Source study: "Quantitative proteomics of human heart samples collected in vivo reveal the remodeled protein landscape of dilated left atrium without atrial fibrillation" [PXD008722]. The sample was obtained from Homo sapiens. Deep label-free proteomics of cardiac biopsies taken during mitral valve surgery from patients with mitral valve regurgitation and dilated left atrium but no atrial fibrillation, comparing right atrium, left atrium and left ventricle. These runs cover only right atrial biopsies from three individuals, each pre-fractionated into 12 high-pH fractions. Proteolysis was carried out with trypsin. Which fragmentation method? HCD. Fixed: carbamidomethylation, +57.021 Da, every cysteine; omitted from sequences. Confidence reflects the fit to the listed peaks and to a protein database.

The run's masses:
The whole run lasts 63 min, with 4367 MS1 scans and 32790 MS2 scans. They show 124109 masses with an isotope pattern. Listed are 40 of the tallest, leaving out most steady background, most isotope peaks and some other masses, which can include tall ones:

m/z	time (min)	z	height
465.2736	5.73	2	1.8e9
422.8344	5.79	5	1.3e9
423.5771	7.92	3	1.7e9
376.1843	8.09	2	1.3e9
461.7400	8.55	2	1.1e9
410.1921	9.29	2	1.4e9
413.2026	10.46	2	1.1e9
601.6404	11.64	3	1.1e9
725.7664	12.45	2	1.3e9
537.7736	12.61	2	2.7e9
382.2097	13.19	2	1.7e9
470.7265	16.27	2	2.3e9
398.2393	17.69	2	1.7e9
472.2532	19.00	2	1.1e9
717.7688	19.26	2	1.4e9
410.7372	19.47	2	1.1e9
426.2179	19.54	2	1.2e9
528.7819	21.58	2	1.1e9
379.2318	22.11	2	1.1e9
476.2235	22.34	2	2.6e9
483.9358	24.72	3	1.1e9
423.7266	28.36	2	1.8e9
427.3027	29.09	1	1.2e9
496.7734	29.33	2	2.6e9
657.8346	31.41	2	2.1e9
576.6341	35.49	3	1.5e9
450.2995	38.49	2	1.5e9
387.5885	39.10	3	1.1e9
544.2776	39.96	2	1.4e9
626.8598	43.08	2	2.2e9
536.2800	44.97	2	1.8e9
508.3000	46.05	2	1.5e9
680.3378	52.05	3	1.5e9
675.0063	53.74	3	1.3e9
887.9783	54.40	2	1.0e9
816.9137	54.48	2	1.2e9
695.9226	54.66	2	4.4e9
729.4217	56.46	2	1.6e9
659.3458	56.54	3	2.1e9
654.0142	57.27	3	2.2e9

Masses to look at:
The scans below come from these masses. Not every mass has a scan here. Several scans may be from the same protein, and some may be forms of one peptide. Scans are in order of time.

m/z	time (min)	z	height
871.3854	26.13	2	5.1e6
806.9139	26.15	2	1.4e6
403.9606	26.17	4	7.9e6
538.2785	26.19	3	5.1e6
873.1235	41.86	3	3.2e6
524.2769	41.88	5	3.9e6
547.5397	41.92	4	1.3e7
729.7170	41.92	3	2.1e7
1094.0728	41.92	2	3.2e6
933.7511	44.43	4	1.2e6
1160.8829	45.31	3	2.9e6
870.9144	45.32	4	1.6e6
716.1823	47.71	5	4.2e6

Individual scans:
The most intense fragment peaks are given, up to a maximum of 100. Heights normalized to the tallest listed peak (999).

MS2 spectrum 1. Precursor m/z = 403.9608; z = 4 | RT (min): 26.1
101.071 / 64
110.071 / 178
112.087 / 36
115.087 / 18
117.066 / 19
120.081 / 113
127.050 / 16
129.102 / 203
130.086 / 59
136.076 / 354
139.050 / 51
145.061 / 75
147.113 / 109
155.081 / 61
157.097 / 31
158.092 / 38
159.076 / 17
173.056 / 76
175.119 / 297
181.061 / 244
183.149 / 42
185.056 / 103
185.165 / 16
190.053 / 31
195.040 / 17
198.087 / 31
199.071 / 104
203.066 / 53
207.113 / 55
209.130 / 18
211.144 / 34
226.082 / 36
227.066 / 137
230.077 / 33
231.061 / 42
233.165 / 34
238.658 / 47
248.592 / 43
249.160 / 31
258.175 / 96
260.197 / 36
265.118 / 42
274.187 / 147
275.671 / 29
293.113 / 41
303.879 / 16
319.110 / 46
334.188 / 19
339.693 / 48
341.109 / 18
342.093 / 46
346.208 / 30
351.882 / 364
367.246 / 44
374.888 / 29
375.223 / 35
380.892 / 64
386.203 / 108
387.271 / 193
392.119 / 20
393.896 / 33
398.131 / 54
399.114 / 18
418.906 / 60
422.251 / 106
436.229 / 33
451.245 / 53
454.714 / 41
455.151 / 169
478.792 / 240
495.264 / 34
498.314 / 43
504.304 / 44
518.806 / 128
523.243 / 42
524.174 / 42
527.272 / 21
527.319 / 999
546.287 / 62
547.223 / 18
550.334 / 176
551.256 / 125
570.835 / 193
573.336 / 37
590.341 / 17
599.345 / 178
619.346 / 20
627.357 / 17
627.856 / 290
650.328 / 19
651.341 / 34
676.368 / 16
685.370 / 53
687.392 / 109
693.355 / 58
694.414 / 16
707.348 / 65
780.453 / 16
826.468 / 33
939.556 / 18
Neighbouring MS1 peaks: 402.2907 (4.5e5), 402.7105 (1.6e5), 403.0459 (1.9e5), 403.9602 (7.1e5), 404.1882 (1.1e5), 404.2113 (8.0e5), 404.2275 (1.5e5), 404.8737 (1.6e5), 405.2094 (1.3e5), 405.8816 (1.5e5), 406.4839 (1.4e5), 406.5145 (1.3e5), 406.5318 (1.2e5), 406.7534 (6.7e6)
Possible sequences: {"QDDGGSPIRHYLVR": "99%"}
Protein: Neural cell adhesion molecule 1 (NCAM1, P13591)
Interpreted peaks: 175.119 y1 | 274.187 y2 | 387.271 y3 | 550.334 y4 | 275.671 y4^2 | 687.392 y5 | 422.251 y6^2 | 478.792 y7^2 | 527.319 y8^2 | 351.882 y8^3 | 570.835 y9^2 | 380.892 y9^3 | 599.345 y10^2 | 627.856 y11^2 | 418.906 y11^3 | 685.370 y12^2 | 158.092 y1-NH3 | 826.468 y6-NH3 | 939.556 y7-NH3 | 518.806 y8-NH3^2 | 590.341 y10-H2O^2 | 619.346 y11-NH3^2 | 676.368 y12-H2O^2 | 226.082 b2-H2O | 227.066 b2-NH3 | 341.109 b3-H2O | 342.093 b3-NH3 | 398.131 b4-H2O | 399.114 b4-NH3 | 455.151 b5-H2O | 454.714 b9-H2O^2 | 523.243 b10-H2O^2 | 101.071 a1 | 117.066 int. GS-CO | 127.050 int. GS-H2O | 145.061 int. GS | 173.056 int. DG | 183.149 int. PI-CO | 203.066 int. DD-CO | 211.144 int. PI | 230.077 int. DGG | 231.061 int. DD | 367.246 int. PIR | 504.304 int. PIRH | 780.453 int. PIRHYL | 110.071 imm H | 112.087 imm R-NH3 | 136.076 imm Y

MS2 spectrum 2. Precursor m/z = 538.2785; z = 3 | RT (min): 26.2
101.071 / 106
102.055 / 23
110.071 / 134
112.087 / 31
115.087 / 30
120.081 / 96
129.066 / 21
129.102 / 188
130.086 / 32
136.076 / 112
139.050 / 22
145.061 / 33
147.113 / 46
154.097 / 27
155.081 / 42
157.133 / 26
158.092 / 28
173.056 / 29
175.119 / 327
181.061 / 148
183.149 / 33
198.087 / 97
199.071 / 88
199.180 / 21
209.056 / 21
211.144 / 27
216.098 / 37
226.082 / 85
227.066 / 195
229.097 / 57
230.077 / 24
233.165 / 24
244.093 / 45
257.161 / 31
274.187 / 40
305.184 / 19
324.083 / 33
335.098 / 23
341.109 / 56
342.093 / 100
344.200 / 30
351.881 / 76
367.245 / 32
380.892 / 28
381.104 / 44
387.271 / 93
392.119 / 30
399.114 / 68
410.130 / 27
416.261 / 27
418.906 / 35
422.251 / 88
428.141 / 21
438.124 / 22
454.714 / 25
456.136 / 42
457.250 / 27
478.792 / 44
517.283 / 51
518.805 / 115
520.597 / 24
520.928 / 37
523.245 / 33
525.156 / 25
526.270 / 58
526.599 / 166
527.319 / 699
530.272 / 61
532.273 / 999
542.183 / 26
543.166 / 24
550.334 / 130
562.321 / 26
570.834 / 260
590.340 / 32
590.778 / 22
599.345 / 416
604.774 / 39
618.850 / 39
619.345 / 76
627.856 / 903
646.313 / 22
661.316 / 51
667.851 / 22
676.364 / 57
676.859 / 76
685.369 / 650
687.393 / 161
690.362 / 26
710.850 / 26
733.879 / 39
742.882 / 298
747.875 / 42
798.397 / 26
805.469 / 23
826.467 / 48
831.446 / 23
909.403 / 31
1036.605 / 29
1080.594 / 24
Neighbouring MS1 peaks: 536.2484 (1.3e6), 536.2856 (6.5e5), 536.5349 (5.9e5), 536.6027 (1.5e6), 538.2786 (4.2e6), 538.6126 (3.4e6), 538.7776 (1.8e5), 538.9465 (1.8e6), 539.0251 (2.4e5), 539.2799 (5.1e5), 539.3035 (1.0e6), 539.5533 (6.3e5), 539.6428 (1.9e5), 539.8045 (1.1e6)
Same neutral mass as scan 1, at another charge and at about the same time. Recurring here: that scan's y6^2, y7^2, y8^2, y9^2, y10^2, y11^2, y11^3 and y12^2.
Possible sequences: {"QDDGGSPIRHYLVR": "99%"}
Protein: Neural cell adhesion molecule 1 (NCAM1, P13591)
Interpreted peaks: 175.119 y1 | 274.187 y2 | 387.271 y3 | 550.334 y4 | 687.393 y5 | 344.200 y5^2 | 422.251 y6^2 | 478.792 y7^2 | 527.319 y8^2 | 570.834 y9^2 | 599.345 y10^2 | 627.856 y11^2 | 418.906 y11^3 | 685.369 y12^2 | 457.250 y12^3 | 742.882 y13^2 | 244.093 b2 | 158.092 y1-NH3 | 257.161 y2-NH3 | 826.467 y6-NH3 | 1036.605 y8-NH3 | 518.805 y8-NH3^2 | 562.321 y9-NH3^2 | 590.340 y10-H2O^2 | 618.850 y11-H2O^2 | 619.345 y11-NH3^2 | 676.364 y12-H2O^2 | 676.859 y12-NH3^2 | 733.879 y13-H2O^2 | 226.082 b2-H2O | 227.066 b2-NH3 | 341.109 b3-H2O | 342.093 b3-NH3 | 399.114 b4-NH3 | 456.136 b5-NH3 | 542.183 b6-H2O | 543.166 b6-NH3 | 909.403 b9-NH3 | 454.714 b9-H2O^2 | 523.245 b10-H2O^2 | 604.774 b11-H2O^2 | 661.316 b12-H2O^2 | 710.850 b13-H2O^2 | 101.071 a1 | 216.098 a2 | 532.273 prec-H2O^3 | 145.061 int. GS | 173.056 int. DG | 183.149 int. PI-CO | 211.144 int. PI | 230.077 int. DGG | 367.245 int. PIR | 110.071 imm H | 112.087 imm R-NH3 | 136.076 imm Y

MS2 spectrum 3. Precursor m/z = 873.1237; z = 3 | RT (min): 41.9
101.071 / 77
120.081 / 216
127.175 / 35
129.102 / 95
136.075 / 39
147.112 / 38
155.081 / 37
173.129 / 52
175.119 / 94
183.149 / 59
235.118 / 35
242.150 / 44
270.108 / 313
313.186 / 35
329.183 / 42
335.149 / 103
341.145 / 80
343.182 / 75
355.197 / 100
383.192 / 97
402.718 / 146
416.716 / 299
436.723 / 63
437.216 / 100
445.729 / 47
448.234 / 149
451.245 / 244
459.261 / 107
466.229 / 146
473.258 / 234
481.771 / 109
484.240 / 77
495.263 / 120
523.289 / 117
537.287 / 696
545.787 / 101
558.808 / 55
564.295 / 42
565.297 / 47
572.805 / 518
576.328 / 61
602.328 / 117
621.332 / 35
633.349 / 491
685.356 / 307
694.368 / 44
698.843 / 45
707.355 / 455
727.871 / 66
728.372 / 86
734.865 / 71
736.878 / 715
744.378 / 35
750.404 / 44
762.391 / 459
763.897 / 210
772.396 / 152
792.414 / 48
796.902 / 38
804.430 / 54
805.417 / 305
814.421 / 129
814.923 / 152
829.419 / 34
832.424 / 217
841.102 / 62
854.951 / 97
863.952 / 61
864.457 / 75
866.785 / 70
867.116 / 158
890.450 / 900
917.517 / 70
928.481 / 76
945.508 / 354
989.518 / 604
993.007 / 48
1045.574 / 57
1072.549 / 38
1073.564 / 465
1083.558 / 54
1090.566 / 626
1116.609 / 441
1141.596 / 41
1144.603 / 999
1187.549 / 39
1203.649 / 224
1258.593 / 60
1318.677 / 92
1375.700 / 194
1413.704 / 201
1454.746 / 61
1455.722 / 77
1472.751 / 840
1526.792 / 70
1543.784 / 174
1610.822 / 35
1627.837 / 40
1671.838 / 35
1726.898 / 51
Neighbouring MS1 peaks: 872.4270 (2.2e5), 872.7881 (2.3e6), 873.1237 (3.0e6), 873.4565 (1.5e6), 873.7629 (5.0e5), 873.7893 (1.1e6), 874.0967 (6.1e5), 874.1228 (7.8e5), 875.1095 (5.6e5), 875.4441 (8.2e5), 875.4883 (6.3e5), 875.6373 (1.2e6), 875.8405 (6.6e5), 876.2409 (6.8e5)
Possible sequences: {"FFRPHFLQAPGDLTVQEGKLCR selected as M+1": "99%"}
Protein: Palladin (PALLD, Q8WX93)
Interpreted peaks: 175.119 y1 | 335.149 y2 | 448.234 y3 | 576.328 y4 | 633.349 y5 | 762.391 y6 | 890.450 y7 | 445.729 y7^2 | 989.518 y8 | 495.263 y8^2 | 1090.566 y9 | 545.787 y9^2 | 1203.649 y10 | 602.328 y10^2 | 1318.677 y11 | 1375.700 y12 | 1472.751 y13 | 736.878 y13^2 | 1543.784 y14 | 772.396 y14^2 | 1671.838 y15 | 1083.558 y19^2 | 451.245 b3 | 685.356 b5 | 343.182 b5^2 | 832.424 b6 | 416.716 b6^2 | 945.508 b7 | 473.258 b7^2 | 1073.564 b8 | 537.287 b8^2 | 1144.603 b9 | 572.805 b9^2 | 621.332 b10^2 | 1413.704 b12 | 707.355 b12^2 | 1526.792 b13 | 763.897 b13^2 | 1627.837 b14 | 814.421 b14^2 | 1726.898 b15 | 863.952 b15^2 | 1141.596 b20^2 | 744.378 y6-H2O | 436.723 y7-H2O^2 | 437.216 y7-NH3^2 | 1072.549 y9-H2O | 1454.746 y13-H2O | 1455.722 y13-NH3 | 727.871 y13-H2O^2 | 728.372 y13-NH3^2 | 928.481 b7-NH3 | 564.295 b9-NH3^2 | 698.843 b12-NH3^2 | 1610.822 b14-NH3 | 805.417 b14-H2O^2 | 854.951 b15-H2O^2 | 804.430 a6 | 917.517 a7 | 1045.574 a8 | 1116.609 a9 | 866.785 prec-H2O^3 | 867.116 prec-NH3^3 | 155.081 int. PG | 235.118 int. PH | 242.150 int. LQ | 270.108 int. PGD | 313.186 int. LQA | 329.183 int. TVQ | 341.145 int. APGD | 383.192 int. PGDL | 484.240 int. PGDLT | 694.368 int. PHFLQA | 101.071 imm Q | 120.081 imm F | 814.923 b14^2 M+1 | 864.457 b15^2 M+1

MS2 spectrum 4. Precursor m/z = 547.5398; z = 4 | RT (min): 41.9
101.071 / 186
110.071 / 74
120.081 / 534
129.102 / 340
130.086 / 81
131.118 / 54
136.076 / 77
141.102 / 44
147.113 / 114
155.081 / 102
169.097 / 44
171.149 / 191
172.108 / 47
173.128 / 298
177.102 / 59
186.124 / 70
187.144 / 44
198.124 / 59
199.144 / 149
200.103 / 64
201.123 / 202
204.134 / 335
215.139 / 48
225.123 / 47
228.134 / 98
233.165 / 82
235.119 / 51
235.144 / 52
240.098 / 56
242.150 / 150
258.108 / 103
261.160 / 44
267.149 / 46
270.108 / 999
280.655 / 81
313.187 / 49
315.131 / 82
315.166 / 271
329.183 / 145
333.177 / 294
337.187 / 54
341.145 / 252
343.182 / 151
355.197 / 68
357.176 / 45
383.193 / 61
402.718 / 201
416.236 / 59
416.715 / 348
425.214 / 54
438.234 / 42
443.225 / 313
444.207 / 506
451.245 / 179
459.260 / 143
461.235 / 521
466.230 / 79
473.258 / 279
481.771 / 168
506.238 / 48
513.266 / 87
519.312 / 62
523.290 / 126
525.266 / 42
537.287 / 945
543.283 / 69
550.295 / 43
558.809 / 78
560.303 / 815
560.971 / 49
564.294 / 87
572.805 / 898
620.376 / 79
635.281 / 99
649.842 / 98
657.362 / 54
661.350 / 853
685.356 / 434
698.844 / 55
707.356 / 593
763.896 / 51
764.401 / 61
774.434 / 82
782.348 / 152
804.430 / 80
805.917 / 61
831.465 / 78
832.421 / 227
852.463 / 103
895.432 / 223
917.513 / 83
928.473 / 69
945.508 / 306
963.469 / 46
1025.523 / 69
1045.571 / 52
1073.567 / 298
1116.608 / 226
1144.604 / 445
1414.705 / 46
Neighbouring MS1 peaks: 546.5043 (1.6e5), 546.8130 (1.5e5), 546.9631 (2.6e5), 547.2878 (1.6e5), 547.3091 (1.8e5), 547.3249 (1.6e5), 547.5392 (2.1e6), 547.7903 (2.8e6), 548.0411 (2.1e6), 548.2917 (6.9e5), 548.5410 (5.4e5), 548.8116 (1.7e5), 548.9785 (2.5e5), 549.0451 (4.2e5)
Possible sequences: {"FFRPHFLQAPGDLTVQEGK": "99%"}
Protein: Palladin (PALLD, Q8WX93)
Interpreted peaks: 147.113 y1 | 204.134 y2 | 333.177 y3 | 461.235 y4 | 560.303 y5 | 280.655 y5^2 | 661.350 y6 | 774.434 y7 | 451.245 b3 | 685.356 b5 | 343.182 b5^2 | 832.421 b6 | 416.715 b6^2 | 945.508 b7 | 473.258 b7^2 | 1073.567 b8 | 537.287 b8^2 | 1144.604 b9 | 572.805 b9^2 | 649.842 b11^2 | 707.356 b12^2 | 763.896 b13^2 | 543.283 b14^3 | 129.102 y1-H2O | 130.086 y1-NH3 | 186.124 y2-H2O | 315.166 y3-H2O | 443.225 y4-H2O | 444.207 y4-NH3 | 1025.523 y10-H2O | 513.266 y10-H2O^2 | 928.473 b7-NH3 | 564.294 b9-NH3^2 | 698.844 b12-NH3^2 | 267.149 a2 | 657.362 a5 | 804.430 a6 | 917.513 a7 | 1045.571 a8 | 1116.608 a9 | 141.102 int. AP-CO | 155.081 int. PG | 169.097 int. AP | 172.108 int. QA-CO | 173.128 int. TV-CO | 187.144 int. LT-CO | 200.103 int. QA | 201.123 int. TV | 215.139 int. LT | 228.134 int. VQ | 233.165 int. FL-CO | 235.119 int. PH | 240.098 int. QE-H2O | 242.150 int. LQ | 258.108 int. QE | 261.160 int. FL | 270.108 int. PGD | 313.187 int. LQA | 315.131 int. QEG | 329.183 int. TVQ | 341.145 int. APGD | 357.176 int. VQE | 383.193 int. PGDL | 101.071 imm Q | 110.071 imm H | 120.081 imm F | 764.401 b13^2 M+1
Another precursor seems to contribute: VVLFEMEAR/2 at m/z 547.29, with 199.144 b2 | 506.238 y4 | 635.281 y5 | 782.348 y6 | 895.432 y7

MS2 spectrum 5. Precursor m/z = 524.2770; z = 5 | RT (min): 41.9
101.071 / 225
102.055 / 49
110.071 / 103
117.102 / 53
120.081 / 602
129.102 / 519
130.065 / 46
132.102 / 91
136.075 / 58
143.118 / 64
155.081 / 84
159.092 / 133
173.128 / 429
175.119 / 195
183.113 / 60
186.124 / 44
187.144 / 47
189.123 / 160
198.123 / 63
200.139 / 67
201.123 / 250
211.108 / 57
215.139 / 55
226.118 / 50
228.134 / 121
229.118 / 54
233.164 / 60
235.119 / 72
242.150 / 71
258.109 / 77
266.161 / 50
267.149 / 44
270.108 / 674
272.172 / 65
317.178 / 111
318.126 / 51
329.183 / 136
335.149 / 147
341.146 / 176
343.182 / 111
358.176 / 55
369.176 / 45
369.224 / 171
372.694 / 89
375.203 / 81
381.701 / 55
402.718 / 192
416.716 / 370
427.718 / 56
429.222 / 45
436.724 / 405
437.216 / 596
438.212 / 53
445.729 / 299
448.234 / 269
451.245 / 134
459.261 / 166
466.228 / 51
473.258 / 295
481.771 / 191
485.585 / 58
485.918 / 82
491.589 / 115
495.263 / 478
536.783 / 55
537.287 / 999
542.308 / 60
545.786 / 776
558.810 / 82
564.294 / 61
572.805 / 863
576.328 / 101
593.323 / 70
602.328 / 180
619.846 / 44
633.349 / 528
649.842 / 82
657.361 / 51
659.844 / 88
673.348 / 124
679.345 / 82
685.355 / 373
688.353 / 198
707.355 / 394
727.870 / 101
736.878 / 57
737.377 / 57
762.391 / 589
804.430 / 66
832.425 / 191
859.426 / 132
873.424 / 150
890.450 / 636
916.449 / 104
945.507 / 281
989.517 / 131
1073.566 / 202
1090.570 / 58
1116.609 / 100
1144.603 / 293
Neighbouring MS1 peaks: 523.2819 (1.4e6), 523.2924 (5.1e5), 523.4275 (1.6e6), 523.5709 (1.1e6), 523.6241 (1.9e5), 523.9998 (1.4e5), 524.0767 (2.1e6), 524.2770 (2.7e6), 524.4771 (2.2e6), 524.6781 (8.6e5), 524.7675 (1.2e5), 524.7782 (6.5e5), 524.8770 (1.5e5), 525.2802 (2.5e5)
Possible sequences: {"FFRPHFLQAPGDLTVQEGKLCR selected as M+1": "99%"}
Protein: Palladin (PALLD, Q8WX93)
Interpreted peaks: 175.119 y1 | 335.149 y2 | 448.234 y3 | 576.328 y4 | 633.349 y5 | 317.178 y5^2 | 762.391 y6 | 381.701 y6^2 | 890.450 y7 | 445.729 y7^2 | 989.517 y8 | 495.263 y8^2 | 1090.570 y9 | 545.786 y9^2 | 602.328 y10^2 | 659.844 y11^2 | 688.353 y12^2 | 736.878 y13^2 | 491.589 y13^3 | 451.245 b3 | 685.355 b5 | 343.182 b5^2 | 832.425 b6 | 416.716 b6^2 | 945.507 b7 | 473.258 b7^2 | 1073.566 b8 | 537.287 b8^2 | 1144.603 b9 | 572.805 b9^2 | 649.842 b11^2 | 707.355 b12^2 | 318.126 y2-NH3 | 372.694 y6-H2O^2 | 873.424 y7-NH3 | 436.724 y7-H2O^2 | 437.216 y7-NH3^2 | 536.783 y9-H2O^2 | 593.323 y10-H2O^2 | 679.345 y12-H2O^2 | 727.870 y13-H2O^2 | 564.294 b9-NH3^2 | 267.149 a2 | 657.361 a5 | 804.430 a6 | 1116.609 a9 | 155.081 int. PG | 173.128 int. TV-CO | 183.113 int. TV-H2O | 186.124 int. GK | 187.144 int. LT-CO | 200.139 int. VQ-CO | 201.123 int. TV | 215.139 int. LT | 226.118 int. APG | 228.134 int. VQ | 229.118 int. DL | 235.119 int. PH | 242.150 int. LQ | 258.109 int. QE | 270.108 int. PGD | 329.183 int. TVQ | 341.146 int. APGD | 101.071 imm Q | 102.055 imm E | 110.071 imm H | 120.081 imm F | 737.377 y13^2 M+1

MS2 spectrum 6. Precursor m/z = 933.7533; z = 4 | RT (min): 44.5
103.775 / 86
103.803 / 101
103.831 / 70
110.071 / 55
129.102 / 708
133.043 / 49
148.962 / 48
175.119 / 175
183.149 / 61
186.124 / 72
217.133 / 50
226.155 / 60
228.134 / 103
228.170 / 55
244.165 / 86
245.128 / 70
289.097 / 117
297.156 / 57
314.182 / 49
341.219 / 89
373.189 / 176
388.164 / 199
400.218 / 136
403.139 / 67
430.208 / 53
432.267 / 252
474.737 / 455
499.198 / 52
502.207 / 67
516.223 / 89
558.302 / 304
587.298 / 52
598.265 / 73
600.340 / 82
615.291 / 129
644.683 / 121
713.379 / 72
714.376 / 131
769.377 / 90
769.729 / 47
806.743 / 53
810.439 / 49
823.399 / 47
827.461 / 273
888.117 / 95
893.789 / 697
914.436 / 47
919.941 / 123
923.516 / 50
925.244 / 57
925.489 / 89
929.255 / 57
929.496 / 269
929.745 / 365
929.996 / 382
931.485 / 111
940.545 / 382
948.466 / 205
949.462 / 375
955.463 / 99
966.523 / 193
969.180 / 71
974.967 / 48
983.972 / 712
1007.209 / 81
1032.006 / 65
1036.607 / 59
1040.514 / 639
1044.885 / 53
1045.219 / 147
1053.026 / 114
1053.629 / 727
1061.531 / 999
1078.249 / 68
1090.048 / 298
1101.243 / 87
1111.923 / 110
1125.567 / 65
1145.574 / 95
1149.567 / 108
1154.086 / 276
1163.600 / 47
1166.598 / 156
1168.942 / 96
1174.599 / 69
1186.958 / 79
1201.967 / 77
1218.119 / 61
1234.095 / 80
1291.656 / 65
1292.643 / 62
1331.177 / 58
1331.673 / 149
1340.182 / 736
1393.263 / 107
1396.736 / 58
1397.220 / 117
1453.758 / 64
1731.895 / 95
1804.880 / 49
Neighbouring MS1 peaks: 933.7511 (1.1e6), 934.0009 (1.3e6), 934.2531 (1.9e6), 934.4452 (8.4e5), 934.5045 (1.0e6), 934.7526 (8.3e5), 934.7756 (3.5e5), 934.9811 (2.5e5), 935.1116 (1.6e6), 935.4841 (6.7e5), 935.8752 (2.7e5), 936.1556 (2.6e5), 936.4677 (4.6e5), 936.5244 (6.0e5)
Possible sequences: {"KVGDTVNLLIPFQGKPKPQAIWTHDGCALDTRR": "99%"}
Protein: Myosin-binding protein H-like (MYBPHL, A2RUH7)
Interpreted peaks: 175.119 y1 | 432.267 y3 | 948.466 y8 | 474.737 y8^2 | 1061.531 y18^2 | 1154.086 y20^2 | 769.729 y20^3 | 1218.119 y21^2 | 1291.656 y22^2 | 1340.182 y23^2 | 893.789 y23^3 | 931.485 y24^3 | 969.180 y25^3 | 1044.885 y27^3 | 1168.942 y31^3 | 1201.967 y32^3 | 228.170 b2 | 400.218 b4 | 600.340 b6 | 714.376 b7 | 827.461 b8 | 940.545 b9 | 1053.629 b10 | 1053.026 y18-NH3^2 | 1145.574 y20-NH3^2 | 1331.177 y23-H2O^2 | 1331.673 y23-NH3^2 | 810.439 b8-NH3 | 923.516 b9-NH3 | 1036.607 b10-NH3 | 929.255 prec-H2O^4 | 929.496 prec-NH3^4 | 186.124 int. GK | 217.133 int. PF-CO | 226.155 int. KP | 228.134 int. NL | 245.128 int. PF | 289.097 int. GCA | 297.156 int. PQA | 314.182 int. QGK | 341.219 int. NLL | 373.189 int. PFQ | 430.208 int. PFQG | 558.302 int. PFQGK | 110.071 imm H | 133.043 imm C(cam) | 929.745 prec-NH3^4 M+1 | 929.996 prec-NH3^4 M+2 | 1045.219 y27^3 M+1

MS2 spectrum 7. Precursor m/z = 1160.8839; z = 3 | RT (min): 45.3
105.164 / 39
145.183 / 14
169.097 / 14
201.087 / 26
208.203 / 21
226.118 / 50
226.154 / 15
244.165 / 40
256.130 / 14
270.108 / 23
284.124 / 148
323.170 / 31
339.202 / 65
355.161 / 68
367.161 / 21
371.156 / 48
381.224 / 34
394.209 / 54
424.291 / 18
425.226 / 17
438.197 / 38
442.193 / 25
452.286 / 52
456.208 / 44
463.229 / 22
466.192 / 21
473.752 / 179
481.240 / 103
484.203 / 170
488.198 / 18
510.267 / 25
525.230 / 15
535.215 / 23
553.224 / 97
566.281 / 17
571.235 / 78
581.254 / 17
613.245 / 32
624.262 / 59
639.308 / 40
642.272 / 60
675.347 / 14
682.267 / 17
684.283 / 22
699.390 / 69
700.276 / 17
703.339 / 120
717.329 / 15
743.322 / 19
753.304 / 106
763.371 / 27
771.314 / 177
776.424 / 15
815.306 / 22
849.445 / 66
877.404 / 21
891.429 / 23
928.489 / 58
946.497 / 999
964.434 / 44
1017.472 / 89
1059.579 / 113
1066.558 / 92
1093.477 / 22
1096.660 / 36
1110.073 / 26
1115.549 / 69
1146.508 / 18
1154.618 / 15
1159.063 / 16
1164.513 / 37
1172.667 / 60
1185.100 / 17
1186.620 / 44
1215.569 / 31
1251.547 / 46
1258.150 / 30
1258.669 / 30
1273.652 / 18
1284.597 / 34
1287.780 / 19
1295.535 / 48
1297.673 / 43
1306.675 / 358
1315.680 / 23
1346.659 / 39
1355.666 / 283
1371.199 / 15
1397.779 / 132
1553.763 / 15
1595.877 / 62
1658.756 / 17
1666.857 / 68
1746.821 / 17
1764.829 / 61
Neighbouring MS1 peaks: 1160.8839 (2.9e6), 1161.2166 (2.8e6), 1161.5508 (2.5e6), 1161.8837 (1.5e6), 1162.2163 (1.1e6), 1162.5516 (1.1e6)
Possible sequences: {"EASPADAEPPQASPGQGAGS(+79.97)PTPQLLPPIEEHPK": "90%"}
Protein: Myosin-binding protein H-like (MYBPHL, A2RUH7)
Interpreted peaks: 244.165 y2 | 381.224 y3 | 510.267 y4 | 639.308 y5 | 849.445 y7 | 425.226 y7^2 | 946.497 y8 | 473.752 y8^2 | 1059.579 y9 | 1172.667 y10 | 1397.779 y12 | 699.390 y12^2 | 1595.877 y14 | 1115.549 y21^2 | 1159.063 y22^2 | 1355.666 y26^2 | 201.087 b2 | 456.208 b5 | 571.235 b6 | 642.272 b7 | 771.314 b8 | 1093.477 b11 | 1164.513 b12 | 1251.547 b13 | 226.154 y2-H2O | 928.489 y8-H2O | 1066.558 y21-H3PO4^2 | 1110.073 y22-H3PO4^2 | 1258.150 y25-H3PO4^2 | 1306.675 y26-H3PO4^2 | 1346.659 y26-H2O^2 | 1371.199 y27-H3PO4^2 | 270.108 b3-H2O | 367.161 b4-H2O | 438.197 b5-H2O | 553.224 b6-H2O | 624.262 b7-H2O | 753.304 b8-H2O | 1146.508 b12-H2O | 1658.756 b33-H2O^2 | 743.322 a8 | 169.097 int. PA | 226.118 int. PQ | 256.130 int. ASP | 284.124 int. PAD | 323.170 int. PPQ | 339.202 int. PQL | 355.161 int. PADA | 371.156 int. SPAD | 394.209 int. PPQA | 452.286 int. PQLL | 481.240 int. PPQAS | 484.203 int. PADAE | 566.281 int. PPIEE | 581.254 int. PADAEP | 703.339 int. PPIEEH

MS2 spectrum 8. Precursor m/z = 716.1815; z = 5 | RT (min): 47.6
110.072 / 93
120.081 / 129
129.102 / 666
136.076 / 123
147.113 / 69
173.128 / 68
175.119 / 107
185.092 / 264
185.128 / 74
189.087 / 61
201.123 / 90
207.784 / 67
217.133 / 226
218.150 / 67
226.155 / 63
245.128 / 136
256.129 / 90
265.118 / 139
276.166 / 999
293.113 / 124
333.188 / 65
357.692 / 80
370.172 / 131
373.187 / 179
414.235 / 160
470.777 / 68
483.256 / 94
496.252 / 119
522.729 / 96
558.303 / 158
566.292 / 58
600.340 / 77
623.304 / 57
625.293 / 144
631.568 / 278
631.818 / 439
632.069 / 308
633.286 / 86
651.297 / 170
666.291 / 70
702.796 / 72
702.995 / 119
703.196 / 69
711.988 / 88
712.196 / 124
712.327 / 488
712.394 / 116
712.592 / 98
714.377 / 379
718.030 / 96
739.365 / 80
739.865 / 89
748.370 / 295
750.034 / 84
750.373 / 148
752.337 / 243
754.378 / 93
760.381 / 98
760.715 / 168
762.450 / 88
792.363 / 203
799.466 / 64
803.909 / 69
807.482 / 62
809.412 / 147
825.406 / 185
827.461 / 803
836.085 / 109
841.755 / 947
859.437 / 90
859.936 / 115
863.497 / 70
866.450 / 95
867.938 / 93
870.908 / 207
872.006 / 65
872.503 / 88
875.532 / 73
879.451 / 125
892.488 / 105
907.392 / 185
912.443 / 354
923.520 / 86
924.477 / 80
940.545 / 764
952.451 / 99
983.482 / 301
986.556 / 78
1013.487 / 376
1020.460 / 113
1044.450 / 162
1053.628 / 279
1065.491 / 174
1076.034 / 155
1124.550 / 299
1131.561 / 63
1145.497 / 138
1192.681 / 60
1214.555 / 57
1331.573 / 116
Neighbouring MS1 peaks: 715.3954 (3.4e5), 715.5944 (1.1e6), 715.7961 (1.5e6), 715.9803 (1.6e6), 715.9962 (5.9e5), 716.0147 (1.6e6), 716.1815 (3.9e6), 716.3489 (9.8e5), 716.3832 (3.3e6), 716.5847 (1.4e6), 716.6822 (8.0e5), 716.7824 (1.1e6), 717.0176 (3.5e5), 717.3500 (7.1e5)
Possible sequences: {"KVGDTVNLLIPFQGKPKPQAIWTHDGCALDTR selected as M+1": "95%"}
Protein: Myosin-binding protein H-like (MYBPHL, A2RUH7)
Interpreted peaks: 175.119 y1 | 276.166 y2 | 792.363 y7 | 907.392 y8 | 1044.450 y9 | 522.729 y9^2 | 1145.497 y10 | 1331.573 y11 | 666.291 y11^2 | 870.908 y15^2 | 983.482 y17^2 | 1076.034 y19^2 | 760.381 y20^3 | 809.412 y21^3 | 841.755 y22^3 | 879.451 y23^3 | 600.340 b6 | 714.377 b7 | 357.692 b7^2 | 827.461 b8 | 414.235 b8^2 | 940.545 b9 | 470.777 b9^2 | 1053.628 b10 | 1131.561 y20-NH3^2 | 483.256 b5-H2O | 923.520 b9-NH3 | 799.466 a8 | 173.128 int. TV-CO | 185.128 int. AI | 201.123 int. TV | 217.133 int. PF-CO | 226.155 int. KP | 245.128 int. PF | 373.187 int. PFQ | 558.303 int. PFQGK | 110.072 imm H | 120.081 imm F | 760.715 y20^3 M+1

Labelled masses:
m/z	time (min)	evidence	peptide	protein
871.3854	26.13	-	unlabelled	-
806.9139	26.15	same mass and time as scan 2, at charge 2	QDDGGSPIRHYLVR	NCAM1
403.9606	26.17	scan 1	QDDGGSPIRHYLVR	NCAM1
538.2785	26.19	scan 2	QDDGGSPIRHYLVR	NCAM1
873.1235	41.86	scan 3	FFRPHFLQAPGDLTVQEGKLCR selected as M+1	PALLD
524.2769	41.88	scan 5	FFRPHFLQAPGDLTVQEGKLCR selected as M+1	PALLD
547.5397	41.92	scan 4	FFRPHFLQAPGDLTVQEGK	PALLD
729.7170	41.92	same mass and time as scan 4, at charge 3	FFRPHFLQAPGDLTVQEGK	PALLD
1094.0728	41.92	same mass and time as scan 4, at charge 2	FFRPHFLQAPGDLTVQEGK	PALLD
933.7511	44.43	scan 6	KVGDTVNLLIPFQGKPKPQAIWTHDGCALDTRR	MYBPHL
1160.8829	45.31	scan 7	EASPADAEPPQASPGQGAGS(+79.97)PTPQLLPPIEEHPK	MYBPHL
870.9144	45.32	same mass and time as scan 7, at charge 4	EASPADAEPPQASPGQGAGS(+79.97)PTPQLLPPIEEHPK	MYBPHL
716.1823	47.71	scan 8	KVGDTVNLLIPFQGKPKPQAIWTHDGCALDTR selected as M+1	MYBPHL

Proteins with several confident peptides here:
- Scans 3, 4 and 5: 2 peptides of Palladin (PALLD, Q8WX93). These scans cover residues 1132-1153 of its 1383 residues.
- Scans 6, 7 and 8: 3 peptides of Myosin-binding protein H-like (MYBPHL, A2RUH7). These scans cover residues 19-52 and 66-98 of its 354 residues.